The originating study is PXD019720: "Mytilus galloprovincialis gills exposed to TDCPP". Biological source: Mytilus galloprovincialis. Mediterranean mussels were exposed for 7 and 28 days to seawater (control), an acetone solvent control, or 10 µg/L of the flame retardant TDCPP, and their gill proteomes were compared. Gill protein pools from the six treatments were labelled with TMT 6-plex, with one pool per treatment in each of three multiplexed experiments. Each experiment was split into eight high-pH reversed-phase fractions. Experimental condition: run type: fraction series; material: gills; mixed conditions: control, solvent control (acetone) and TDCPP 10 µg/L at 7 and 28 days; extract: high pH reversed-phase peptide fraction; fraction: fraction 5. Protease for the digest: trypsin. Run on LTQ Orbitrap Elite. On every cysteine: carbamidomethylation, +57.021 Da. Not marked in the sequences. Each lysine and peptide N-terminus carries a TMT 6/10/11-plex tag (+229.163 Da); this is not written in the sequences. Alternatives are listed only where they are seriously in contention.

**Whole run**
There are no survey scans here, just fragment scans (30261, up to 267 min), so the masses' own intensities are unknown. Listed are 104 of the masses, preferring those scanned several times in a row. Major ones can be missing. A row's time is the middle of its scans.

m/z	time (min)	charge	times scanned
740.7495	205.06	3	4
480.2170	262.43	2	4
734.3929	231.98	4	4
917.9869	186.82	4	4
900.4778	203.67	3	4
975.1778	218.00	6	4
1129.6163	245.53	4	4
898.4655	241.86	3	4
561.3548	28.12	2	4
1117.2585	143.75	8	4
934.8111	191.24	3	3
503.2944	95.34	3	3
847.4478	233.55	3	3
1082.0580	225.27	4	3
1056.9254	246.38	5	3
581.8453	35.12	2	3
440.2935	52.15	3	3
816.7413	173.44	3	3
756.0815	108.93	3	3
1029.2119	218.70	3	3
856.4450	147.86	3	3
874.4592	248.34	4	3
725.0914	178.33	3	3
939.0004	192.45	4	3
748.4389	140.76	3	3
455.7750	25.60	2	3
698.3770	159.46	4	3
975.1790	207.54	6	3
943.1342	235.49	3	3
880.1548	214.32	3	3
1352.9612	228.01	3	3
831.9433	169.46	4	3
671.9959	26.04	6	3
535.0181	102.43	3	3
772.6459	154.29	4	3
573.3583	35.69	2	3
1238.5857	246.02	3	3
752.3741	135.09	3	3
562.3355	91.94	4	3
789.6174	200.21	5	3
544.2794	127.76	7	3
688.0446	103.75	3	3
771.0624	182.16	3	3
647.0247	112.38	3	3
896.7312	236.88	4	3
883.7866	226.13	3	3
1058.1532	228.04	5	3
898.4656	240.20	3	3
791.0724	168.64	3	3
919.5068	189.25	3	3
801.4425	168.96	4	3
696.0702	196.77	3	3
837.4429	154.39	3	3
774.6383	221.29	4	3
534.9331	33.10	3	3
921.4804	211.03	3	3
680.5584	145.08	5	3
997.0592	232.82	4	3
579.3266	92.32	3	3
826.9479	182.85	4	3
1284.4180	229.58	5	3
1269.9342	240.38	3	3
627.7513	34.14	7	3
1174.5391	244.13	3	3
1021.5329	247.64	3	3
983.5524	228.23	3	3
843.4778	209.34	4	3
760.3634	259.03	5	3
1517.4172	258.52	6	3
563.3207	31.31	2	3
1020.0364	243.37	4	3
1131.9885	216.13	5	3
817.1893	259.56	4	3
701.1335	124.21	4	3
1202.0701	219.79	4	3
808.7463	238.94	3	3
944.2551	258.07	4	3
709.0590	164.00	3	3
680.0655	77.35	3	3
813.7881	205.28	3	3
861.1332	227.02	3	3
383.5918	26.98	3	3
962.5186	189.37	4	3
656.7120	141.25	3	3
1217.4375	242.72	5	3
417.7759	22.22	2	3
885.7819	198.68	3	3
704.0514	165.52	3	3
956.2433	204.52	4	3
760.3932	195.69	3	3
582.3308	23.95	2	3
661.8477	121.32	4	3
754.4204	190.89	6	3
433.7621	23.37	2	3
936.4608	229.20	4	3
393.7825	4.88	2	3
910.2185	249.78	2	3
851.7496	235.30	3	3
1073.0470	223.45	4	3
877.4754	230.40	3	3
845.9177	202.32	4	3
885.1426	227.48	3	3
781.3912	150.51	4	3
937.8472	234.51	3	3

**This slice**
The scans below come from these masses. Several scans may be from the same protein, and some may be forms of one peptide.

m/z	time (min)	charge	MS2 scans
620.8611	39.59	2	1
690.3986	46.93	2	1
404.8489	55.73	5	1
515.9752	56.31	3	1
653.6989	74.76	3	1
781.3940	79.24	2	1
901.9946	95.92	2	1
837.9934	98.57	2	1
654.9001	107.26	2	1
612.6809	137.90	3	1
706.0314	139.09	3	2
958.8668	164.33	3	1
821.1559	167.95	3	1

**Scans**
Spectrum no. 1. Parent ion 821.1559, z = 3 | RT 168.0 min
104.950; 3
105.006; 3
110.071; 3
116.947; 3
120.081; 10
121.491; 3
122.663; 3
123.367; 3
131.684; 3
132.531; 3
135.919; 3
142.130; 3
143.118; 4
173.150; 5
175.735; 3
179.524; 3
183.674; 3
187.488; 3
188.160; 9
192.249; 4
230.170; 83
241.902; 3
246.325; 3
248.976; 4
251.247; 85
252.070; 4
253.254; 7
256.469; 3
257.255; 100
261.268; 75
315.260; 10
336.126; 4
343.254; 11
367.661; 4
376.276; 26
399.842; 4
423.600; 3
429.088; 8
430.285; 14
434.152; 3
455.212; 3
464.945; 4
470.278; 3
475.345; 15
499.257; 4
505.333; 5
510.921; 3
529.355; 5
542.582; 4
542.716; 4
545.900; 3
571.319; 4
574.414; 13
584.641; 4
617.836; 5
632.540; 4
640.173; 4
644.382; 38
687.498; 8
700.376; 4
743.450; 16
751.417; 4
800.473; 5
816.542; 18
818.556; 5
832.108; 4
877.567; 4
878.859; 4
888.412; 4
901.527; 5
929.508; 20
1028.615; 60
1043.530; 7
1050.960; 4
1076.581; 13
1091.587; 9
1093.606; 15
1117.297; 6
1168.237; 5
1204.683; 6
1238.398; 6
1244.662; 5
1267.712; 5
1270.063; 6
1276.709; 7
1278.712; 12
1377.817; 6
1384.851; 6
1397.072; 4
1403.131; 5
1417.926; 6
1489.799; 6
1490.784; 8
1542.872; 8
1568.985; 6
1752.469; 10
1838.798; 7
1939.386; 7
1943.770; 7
Fragment matches: immonium F (120.081) | cleaved tag (230.170) | a1 (315.260) | b1 (343.254) | y1 (376.276) | b2 (430.285) | internal-PDEI (455.212) | y2 (475.345) | b3 (529.355) | y3 (574.414) | b4 (644.382) | y4 (687.498) | b5 (743.450) | b6 (800.473) | y5 (816.542) | b7 (929.508) | y7 (1028.615) | b8 (1076.581)
Suggested sequence: LSVDVGEFKPDEIVVK (confidence 0.99)
Source protein: SHSP domain-containing protein (MGAL_10B075222, A0A8B6DTY9)

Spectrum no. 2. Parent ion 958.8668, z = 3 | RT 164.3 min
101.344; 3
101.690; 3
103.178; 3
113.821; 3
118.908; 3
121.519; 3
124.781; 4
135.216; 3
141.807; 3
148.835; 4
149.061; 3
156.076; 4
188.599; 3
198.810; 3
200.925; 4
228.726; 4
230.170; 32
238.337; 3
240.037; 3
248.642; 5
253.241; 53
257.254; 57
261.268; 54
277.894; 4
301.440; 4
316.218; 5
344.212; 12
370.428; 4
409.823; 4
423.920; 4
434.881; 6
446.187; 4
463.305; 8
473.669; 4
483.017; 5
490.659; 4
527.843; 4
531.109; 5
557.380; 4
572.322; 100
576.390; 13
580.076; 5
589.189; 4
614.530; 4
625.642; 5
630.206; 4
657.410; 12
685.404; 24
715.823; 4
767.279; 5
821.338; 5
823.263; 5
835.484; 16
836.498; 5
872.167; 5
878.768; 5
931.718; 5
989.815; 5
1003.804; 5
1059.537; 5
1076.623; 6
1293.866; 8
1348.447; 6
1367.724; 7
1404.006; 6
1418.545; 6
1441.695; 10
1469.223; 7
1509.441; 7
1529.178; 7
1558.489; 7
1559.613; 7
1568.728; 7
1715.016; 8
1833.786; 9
Fragment matches: cleaved tag (230.170) | a1 (316.218) | b1 (344.212) | y2 (463.305) | b3 (572.322) | y3 (576.390) | a4 (657.410) | b4 (685.404) | y5 (835.484) | y7 (1076.623) | b11 (1441.695)
Suggested sequence: NIDIPSNVDEDKLQCVLSK (confidence 0.90)
Source protein: SHSP domain-containing protein (MGAL_10B075222, A0A8B6DTY9)

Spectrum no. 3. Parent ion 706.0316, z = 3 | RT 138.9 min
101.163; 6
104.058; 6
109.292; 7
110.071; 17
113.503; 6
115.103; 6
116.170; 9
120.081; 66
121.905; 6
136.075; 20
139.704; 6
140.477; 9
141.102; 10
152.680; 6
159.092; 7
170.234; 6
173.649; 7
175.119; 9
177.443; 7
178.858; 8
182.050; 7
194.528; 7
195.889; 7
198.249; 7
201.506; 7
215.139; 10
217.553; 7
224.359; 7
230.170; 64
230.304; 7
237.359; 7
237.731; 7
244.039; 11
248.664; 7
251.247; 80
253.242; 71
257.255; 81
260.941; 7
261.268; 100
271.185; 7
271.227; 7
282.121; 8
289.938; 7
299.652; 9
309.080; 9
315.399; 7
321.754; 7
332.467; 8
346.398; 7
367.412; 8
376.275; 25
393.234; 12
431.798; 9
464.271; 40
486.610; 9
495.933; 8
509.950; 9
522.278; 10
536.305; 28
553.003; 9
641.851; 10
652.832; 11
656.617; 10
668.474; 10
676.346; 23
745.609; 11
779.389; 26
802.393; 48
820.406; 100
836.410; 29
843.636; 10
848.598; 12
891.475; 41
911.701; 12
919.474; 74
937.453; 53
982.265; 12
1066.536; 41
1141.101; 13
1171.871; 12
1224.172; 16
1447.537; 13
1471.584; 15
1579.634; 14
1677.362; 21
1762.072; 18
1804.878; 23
Fragment matches: immonium F (120.081) | immonium Y (136.075) | cleaved tag (230.170) | y1 (376.275) | b1 (393.234) | b2 (464.271) | y2 (536.305) | b4 (676.346) | y5 (779.389) | b6-H2O (802.393) | b6 (820.406) | y6 (836.410) | a7 (891.475) | b7 (919.474) | y7 (937.453) | b8 (1066.536)
Suggested sequence: YAPDGSVFITGGADCK (confidence 0.99)
Source protein: Actin-interacting protein 1 (MGAL_10B076930, A0A8B6HDB4)

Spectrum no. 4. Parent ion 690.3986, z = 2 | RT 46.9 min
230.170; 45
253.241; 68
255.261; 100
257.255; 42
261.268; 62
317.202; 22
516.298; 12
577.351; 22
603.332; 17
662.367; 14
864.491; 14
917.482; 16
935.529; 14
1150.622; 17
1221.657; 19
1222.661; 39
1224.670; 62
Fragment matches: cleaved tag (230.170) | b1 (317.202) | b3 (516.298) | y3 (577.351) | b4 (603.332) | y6 (864.491) | b7 (917.482) | y7 (935.529)
Suggested sequence: SQASSINSK (confidence 0.99)
Source protein: Aggrecan protein core (AM593_08384, A0A3L5TT23)

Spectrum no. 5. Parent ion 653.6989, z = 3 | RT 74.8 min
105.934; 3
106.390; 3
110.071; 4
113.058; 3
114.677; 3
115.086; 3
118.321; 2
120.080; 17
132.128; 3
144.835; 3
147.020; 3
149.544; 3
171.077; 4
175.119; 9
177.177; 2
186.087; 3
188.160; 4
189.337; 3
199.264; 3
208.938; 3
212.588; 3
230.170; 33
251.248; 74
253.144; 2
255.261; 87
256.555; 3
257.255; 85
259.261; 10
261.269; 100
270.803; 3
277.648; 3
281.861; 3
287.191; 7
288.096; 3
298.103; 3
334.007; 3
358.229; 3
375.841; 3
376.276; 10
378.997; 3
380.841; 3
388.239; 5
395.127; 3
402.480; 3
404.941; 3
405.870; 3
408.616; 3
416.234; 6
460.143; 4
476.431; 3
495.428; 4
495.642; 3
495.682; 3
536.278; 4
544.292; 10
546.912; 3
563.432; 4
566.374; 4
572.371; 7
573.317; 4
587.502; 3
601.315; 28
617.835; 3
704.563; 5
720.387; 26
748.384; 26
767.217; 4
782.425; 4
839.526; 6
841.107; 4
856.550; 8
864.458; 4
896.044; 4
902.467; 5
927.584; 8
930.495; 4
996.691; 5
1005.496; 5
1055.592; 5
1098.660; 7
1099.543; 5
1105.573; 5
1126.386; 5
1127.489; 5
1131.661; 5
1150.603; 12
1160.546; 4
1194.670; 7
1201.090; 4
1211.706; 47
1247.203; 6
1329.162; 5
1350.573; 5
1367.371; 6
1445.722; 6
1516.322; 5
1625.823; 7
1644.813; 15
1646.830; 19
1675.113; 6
Fragment matches: immonium F (120.080) | y1 (175.119) | cleaved tag (230.170) | b1 (287.191) | a2 (388.239) | b2 (416.234) | b3 (544.292) | y3-NH3 (572.371) | a4 (573.317) | b4 (601.315) | a5 (720.387) | b5 (748.384) | y6-NH3 (839.526) | y6 (856.550) | y7 (927.584) | y9 (1098.660) | b10 (1160.546) | y10-NH3 (1194.670) | y10 (1211.706)
Suggested sequence: GEQGFP[Oxidation]GNAGPIGKR (confidence 0.75)
Source protein: Collagen, type I, alpha (MGAL_10B045976, A0A8B6F890), if the peptide is right

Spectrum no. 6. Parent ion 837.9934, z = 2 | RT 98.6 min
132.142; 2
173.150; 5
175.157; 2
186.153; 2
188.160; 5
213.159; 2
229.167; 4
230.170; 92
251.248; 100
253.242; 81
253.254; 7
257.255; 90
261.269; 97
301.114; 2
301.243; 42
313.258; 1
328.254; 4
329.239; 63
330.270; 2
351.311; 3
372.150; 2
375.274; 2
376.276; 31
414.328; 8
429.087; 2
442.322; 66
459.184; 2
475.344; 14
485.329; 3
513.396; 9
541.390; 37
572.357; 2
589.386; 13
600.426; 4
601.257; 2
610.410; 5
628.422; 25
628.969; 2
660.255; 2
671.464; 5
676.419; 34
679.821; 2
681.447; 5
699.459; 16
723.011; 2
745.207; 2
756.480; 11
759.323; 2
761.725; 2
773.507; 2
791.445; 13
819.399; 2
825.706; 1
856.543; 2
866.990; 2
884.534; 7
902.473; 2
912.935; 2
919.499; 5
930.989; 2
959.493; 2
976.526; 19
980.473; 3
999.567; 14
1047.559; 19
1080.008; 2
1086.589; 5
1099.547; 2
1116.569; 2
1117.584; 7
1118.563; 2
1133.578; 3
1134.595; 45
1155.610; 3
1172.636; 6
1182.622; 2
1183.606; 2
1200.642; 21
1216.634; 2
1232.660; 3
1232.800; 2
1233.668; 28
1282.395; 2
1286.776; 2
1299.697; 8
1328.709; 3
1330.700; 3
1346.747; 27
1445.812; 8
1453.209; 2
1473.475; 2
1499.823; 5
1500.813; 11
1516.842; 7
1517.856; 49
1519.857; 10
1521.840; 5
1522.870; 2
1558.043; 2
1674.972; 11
Fragment matches: internal-LV (213.159) | cleaved tag (230.170) | internal-GQD (301.114) | a1 (301.243) | b1 (329.239) | internal-AGQD (372.150) | y1 (376.276) | a2 (414.328) | b2 (442.322) | y2 (475.344) | a3 (513.396) | b3 (541.390) | y3-NH3 (572.357) | y3 (589.386) | a4 (600.426) | b4-H2O (610.410) | b4 (628.422) | a5 (671.464) | y4 (676.419) | b5-H2O (681.447) | b5 (699.459) | b6 (756.480) | y5 (791.445) | a7 (856.543) | b7 (884.534) | y6-NH3 (902.473) | y6 (919.499) | y7-NH3 (959.493) | y7 (976.526) | b8 (999.567) | y8 (1047.559) | b9 (1086.589) | y9 (1134.595) | b10-H2O (1182.622) | b10-NH3 (1183.606) | b10 (1200.642) | y10-NH3 (1216.634) | y10 (1233.668) | y11 (1346.747) | precursor (1674.972)
Suggested sequence: VLVSAGQDSNVK (confidence 0.99)
Source protein: Actin-interacting protein 1 (MGAL_10B076930, A0A8B6HDB4)

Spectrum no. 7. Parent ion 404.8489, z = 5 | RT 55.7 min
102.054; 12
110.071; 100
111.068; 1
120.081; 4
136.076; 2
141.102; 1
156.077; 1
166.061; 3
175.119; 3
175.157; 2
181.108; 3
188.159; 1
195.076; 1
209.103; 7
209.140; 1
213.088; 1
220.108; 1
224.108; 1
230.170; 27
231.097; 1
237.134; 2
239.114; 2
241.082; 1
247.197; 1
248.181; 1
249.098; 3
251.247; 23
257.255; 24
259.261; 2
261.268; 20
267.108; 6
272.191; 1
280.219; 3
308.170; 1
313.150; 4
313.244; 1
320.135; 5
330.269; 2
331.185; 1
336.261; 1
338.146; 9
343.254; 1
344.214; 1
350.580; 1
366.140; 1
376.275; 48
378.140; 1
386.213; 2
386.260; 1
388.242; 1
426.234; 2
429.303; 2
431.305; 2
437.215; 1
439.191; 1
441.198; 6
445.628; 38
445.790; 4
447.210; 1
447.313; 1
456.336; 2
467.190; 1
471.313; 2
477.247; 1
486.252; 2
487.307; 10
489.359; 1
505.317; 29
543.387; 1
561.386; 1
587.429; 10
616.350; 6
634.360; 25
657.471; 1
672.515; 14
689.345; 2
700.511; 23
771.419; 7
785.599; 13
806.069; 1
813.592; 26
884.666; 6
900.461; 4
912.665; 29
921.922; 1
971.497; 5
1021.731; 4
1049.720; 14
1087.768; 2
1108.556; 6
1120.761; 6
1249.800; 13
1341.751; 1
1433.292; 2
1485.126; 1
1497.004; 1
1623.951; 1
Fragment matches: immonium E (102.054) | immonium H (110.071) | internal-HA-CO (181.108) | internal-HA (209.103) | internal-VH-CO (209.140) | cleaved tag (230.170) | internal-VH (237.134) | internal-EH-CO (239.114) | internal-EH-H2O (249.098) | internal-EH (267.108) | internal-VHA (308.170) | internal-HAE-H2O (320.135) | internal-HAE (338.146) | b5+++ (350.580) | y1 (376.275) | y4++ (386.213) | internal-VHAE (437.215) | internal-AEHE (467.190) | y6-H2O++ (477.247) | y6++ (486.252) | y2-H2O (487.307) | y2 (505.317) | b1 (587.429) | y3-H2O (616.350) | y3 (634.360) | a2 (672.515) | b2 (700.511) | y4 (771.419) | a3 (785.599) | b3 (813.592) | a4 (884.666) | y5 (900.461) | b4 (912.665) | y6 (971.497) | a5 (1021.731) | b5 (1049.720) | y7 (1108.556) | b6 (1120.761) | b7 (1249.800)
Suggested sequence: KLIVHAEHEEK (confidence 0.99)
Source protein: SHSP domain-containing protein (MGAL_10B075222, A0A8B6DTY9)

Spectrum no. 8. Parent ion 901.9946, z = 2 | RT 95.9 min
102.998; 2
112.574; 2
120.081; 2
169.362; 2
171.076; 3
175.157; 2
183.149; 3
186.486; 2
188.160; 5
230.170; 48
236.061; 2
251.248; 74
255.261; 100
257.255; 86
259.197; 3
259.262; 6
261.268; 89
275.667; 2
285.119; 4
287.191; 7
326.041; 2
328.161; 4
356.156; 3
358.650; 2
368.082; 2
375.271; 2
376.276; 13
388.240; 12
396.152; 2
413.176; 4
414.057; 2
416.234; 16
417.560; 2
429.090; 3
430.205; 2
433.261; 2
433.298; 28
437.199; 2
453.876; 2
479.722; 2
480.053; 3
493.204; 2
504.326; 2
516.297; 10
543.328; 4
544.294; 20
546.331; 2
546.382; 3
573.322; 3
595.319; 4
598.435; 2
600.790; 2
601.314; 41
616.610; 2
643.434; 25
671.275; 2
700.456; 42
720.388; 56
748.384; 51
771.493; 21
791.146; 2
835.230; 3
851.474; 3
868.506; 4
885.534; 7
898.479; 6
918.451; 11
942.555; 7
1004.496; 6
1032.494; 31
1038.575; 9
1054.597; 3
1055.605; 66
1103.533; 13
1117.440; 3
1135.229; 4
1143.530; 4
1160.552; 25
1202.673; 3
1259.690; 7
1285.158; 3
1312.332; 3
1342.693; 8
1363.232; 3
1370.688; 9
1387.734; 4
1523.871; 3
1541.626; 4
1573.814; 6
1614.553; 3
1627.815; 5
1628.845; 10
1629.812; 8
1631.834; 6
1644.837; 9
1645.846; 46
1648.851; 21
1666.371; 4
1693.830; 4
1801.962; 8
Fragment matches: immonium F (120.081) | cleaved tag (230.170) | a1 (259.197) | internal-P[Oxidation]GN (285.119) | b1 (287.191) | internal-P[Oxidation]GNA (356.156) | y1 (376.276) | a2 (388.240) | internal-P[Oxidation]GNAG (413.176) | b2 (416.234) | y2 (433.298) | a3 (516.297) | b3 (544.294) | y3 (546.382) | a4 (573.322) | b4 (601.314) | y4 (643.434) | y5 (700.456) | a5 (720.388) | b5 (748.384) | y6 (771.493) | y7-NH3 (868.506) | y7 (885.534) | b7 (918.451) | y8 (942.555) | a8 (1004.496) | b8 (1032.494) | y9-NH3 (1038.575) | y9 (1055.605) | b9 (1103.533) | b10-NH3 (1143.530) | b10 (1160.552) | y10 (1202.673) | y11 (1259.690) | a12 (1342.693) | b12 (1370.688)
Suggested sequence: GEQGFP[Oxidation]GNAGPIGK (confidence 0.90)
Source protein: Collagen, type I, alpha (MGAL_10B045976, A0A8B6F890)

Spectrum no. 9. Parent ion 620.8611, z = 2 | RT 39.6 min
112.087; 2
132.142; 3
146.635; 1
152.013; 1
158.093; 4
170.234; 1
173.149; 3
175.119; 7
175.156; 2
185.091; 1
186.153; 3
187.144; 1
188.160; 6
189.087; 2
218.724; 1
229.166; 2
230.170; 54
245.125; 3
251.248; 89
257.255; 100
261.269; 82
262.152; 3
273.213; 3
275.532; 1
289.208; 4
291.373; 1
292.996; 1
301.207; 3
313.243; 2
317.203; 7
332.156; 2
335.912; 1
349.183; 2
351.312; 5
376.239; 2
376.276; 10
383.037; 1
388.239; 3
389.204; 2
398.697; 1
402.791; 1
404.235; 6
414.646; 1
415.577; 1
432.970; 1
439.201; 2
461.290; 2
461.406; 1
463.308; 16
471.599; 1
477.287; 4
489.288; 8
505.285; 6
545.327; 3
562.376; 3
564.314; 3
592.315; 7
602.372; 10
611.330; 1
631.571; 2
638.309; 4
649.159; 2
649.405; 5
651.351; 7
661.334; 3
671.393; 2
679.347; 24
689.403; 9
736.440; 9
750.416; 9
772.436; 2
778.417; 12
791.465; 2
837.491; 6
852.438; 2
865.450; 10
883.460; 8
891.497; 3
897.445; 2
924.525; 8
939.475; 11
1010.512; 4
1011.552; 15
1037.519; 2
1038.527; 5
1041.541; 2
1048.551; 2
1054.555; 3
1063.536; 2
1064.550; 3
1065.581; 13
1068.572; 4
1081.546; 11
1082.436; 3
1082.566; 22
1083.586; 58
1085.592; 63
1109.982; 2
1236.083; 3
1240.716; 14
Fragment matches: cleaved tag (230.170) | a1 (289.208) | b1 (317.203) | a2 (376.239) | y1 (376.276) | b2 (404.235) | y2 (463.308) | a3 (477.287) | b3 (505.285) | y3 (562.376) | b4 (592.315) | y4 (649.405) | a5 (651.351) | b5-H2O (661.334) | b5 (679.347) | y5 (736.440) | a6 (750.416) | b6 (778.417) | y6 (837.491) | b7 (865.450) | y7 (924.525) | precursor (1240.716)
Suggested sequence: SSTSSVSK (confidence 0.99)
Source protein: SHSP domain-containing protein (MGAL_10B075222, A0A8B6DTY9)

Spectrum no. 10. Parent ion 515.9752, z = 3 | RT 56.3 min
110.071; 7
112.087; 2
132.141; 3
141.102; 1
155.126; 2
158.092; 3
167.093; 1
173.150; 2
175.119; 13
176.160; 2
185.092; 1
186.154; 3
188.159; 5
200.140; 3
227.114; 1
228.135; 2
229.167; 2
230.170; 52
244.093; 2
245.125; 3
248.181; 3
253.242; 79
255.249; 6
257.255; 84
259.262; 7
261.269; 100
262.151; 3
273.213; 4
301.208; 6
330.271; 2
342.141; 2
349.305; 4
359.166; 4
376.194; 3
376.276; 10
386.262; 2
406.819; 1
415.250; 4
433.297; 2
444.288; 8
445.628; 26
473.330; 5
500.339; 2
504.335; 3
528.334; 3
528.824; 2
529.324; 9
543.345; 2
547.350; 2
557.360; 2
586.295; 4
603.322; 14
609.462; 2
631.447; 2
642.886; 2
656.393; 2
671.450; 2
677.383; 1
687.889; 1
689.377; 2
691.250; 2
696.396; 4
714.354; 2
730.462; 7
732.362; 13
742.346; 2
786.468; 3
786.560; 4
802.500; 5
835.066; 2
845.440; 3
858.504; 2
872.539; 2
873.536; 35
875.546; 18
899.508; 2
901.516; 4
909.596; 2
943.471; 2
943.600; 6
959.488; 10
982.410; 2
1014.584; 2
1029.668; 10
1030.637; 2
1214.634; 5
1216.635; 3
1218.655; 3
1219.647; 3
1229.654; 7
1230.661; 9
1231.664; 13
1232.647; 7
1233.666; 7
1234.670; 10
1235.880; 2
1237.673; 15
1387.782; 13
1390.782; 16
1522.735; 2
Fragment matches: immonium R-NH3 (112.087) | y1-NH3 (158.092) | y1 (175.119) | cleaved tag (230.170) | y2-NH3 (245.125) | y2 (262.151) | y3-NH3 (359.166) | y3 (376.194) | b5++ (529.324) | y5-NH3 (586.295) | y5 (603.322) | b7++ (642.886) | y6-H2O (714.354) | y6 (732.362) | a3 (786.560) | y7 (845.440) | b4 (943.600) | y8 (959.488)
Suggested sequence: KNIENINSR (confidence 0.90)
Source protein: Large ribosomal subunit protein eL30 (MGAL_10B079550, A0A8B6BUM1)

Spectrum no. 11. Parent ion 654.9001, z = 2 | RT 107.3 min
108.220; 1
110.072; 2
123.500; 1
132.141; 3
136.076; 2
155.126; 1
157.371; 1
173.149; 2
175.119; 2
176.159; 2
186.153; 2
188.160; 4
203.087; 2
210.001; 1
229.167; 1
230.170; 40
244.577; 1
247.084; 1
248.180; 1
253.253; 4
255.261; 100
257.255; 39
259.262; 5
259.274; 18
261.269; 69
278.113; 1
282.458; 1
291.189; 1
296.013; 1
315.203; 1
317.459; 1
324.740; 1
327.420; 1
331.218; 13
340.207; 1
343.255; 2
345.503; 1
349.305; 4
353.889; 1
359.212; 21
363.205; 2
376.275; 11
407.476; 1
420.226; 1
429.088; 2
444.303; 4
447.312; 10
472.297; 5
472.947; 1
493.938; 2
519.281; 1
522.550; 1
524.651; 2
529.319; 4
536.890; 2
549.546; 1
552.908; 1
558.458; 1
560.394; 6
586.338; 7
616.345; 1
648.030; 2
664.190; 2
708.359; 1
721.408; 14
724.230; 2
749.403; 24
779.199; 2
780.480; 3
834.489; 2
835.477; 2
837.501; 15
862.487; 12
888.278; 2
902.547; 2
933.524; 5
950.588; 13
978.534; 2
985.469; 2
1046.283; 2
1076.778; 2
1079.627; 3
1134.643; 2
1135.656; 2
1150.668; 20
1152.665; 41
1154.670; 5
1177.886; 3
Fragment matches: immonium Y (136.076) | cleaved tag (230.170) | internal-GGY (278.113) | a1 (331.218) | b1 (359.212) | y1 (376.275) | a2 (444.303) | y2 (447.312) | b2 (472.297) | b3 (529.319) | y3 (560.394) | b4 (586.338) | a5 (721.408) | b5 (749.403) | y5 (780.480) | a6 (834.489) | y6 (837.501) | b6 (862.487) | b7 (933.524) | y7 (950.588)
Suggested sequence: EIGGYLAK (confidence 0.99)
Source protein: Aggrecan protein core (AM593_08384, A0A3L5TT23)

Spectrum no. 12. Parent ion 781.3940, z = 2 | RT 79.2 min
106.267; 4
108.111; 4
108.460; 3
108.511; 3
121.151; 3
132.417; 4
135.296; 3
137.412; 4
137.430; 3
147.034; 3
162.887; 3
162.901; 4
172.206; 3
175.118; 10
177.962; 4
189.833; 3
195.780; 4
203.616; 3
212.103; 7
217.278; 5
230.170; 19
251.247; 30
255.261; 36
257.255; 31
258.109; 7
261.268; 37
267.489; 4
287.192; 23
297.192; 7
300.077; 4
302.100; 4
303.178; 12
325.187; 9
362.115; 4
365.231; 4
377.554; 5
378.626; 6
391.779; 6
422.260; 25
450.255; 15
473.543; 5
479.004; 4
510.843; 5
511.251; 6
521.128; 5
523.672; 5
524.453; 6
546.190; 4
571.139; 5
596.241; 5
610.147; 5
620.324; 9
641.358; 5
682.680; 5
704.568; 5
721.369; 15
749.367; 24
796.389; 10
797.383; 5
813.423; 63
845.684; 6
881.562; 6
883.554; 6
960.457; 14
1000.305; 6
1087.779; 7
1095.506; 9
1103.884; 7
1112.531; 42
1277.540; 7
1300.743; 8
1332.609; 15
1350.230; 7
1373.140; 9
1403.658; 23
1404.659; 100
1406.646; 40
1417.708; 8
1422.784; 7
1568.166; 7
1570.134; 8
Fragment matches: y1 (175.118) | internal-PGG (212.103) | cleaved tag (230.170) | internal-GEA (258.109) | b1 (287.192) | y3 (303.178) | internal-PGGL (325.187) | a2 (422.260) | b2 (450.255) | internal-PGGLGE (511.251) | b4 (620.324) | a5 (721.369) | b5 (749.367) | y9-NH3 (796.389) | y9 (813.423) | b8 (960.457) | y12-NH3 (1095.506) | y12 (1112.531)
Suggested sequence: GYP[Oxidation]GEPGGLGEAGR (confidence 0.75)
Source protein: Collagen, type I, alpha (MGAL_10B045976, A0A8B6F890), if the peptide is right

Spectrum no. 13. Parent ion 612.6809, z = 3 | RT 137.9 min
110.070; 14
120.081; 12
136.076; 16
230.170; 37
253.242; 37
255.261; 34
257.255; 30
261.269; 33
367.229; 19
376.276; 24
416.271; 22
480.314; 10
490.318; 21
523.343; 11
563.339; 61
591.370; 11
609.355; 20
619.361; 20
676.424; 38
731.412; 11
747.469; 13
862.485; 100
Fragment matches: immonium F (120.081) | cleaved tag (230.170) | y1 (376.276) | b2 (416.271) | y2 (490.318) | b3 (563.339) | y3 (619.361) | b4 (676.424) | b6 (862.485)
Suggested sequence: SVFLADINQENK (confidence 0.99)
Source protein: Palmitoyl-protein thioesterase 1 (MGAL_10B082626, A0A8B6D6E2)

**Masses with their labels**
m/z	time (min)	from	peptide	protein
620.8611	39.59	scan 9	SSTSSVSK	SHSP domain-containing protein (A0A8B6DTY9)
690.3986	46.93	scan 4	SQASSINSK	Aggrecan protein core (A0A3L5TT23)
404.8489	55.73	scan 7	KLIVHAEHEEK	SHSP domain-containing protein (A0A8B6DTY9)
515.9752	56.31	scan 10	KNIENINSR	Large ribosomal subunit protein eL30 (A0A8B6BUM1)
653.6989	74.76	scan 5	GEQGFP[Oxidation]GNAGPIGKR (uncertain)	Collagen, type I, alpha (A0A8B6F890), if the peptide is right
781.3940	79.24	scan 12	GYP[Oxidation]GEPGGLGEAGR (uncertain)	Collagen, type I, alpha (A0A8B6F890), if the peptide is right
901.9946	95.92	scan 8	GEQGFP[Oxidation]GNAGPIGK	Collagen, type I, alpha (A0A8B6F890)
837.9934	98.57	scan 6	VLVSAGQDSNVK	Actin-interacting protein 1 (A0A8B6HDB4)
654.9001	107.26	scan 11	EIGGYLAK	Aggrecan protein core (A0A3L5TT23)
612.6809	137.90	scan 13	SVFLADINQENK	Palmitoyl-protein thioesterase 1 (A0A8B6D6E2)
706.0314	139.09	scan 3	YAPDGSVFITGGADCK	Actin-interacting protein 1 (A0A8B6HDB4)
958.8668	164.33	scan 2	NIDIPSNVDEDKLQCVLSK	SHSP domain-containing protein (A0A8B6DTY9)
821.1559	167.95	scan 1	LSVDVGEFKPDEIVVK	SHSP domain-containing protein (A0A8B6DTY9)

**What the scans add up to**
- Scans 1, 2, 7 and 9: 4 peptides of SHSP domain-containing protein (MGAL_10B075222, A0A8B6DTY9). These scans cover residues 118-125, 130-148, 221-236 and 241-251 of its 337 residues.
- Scans 3 and 6: 2 peptides of Actin-interacting protein 1 (MGAL_10B076930, A0A8B6HDB4). These scans cover residues 198-213 and 583-594 of its 599 residues.
- Scans 4 and 11: 2 peptides of Aggrecan protein core (AM593_08384, A0A3L5TT23). These scans cover residues 82-90 and 136-143 of its 234 residues.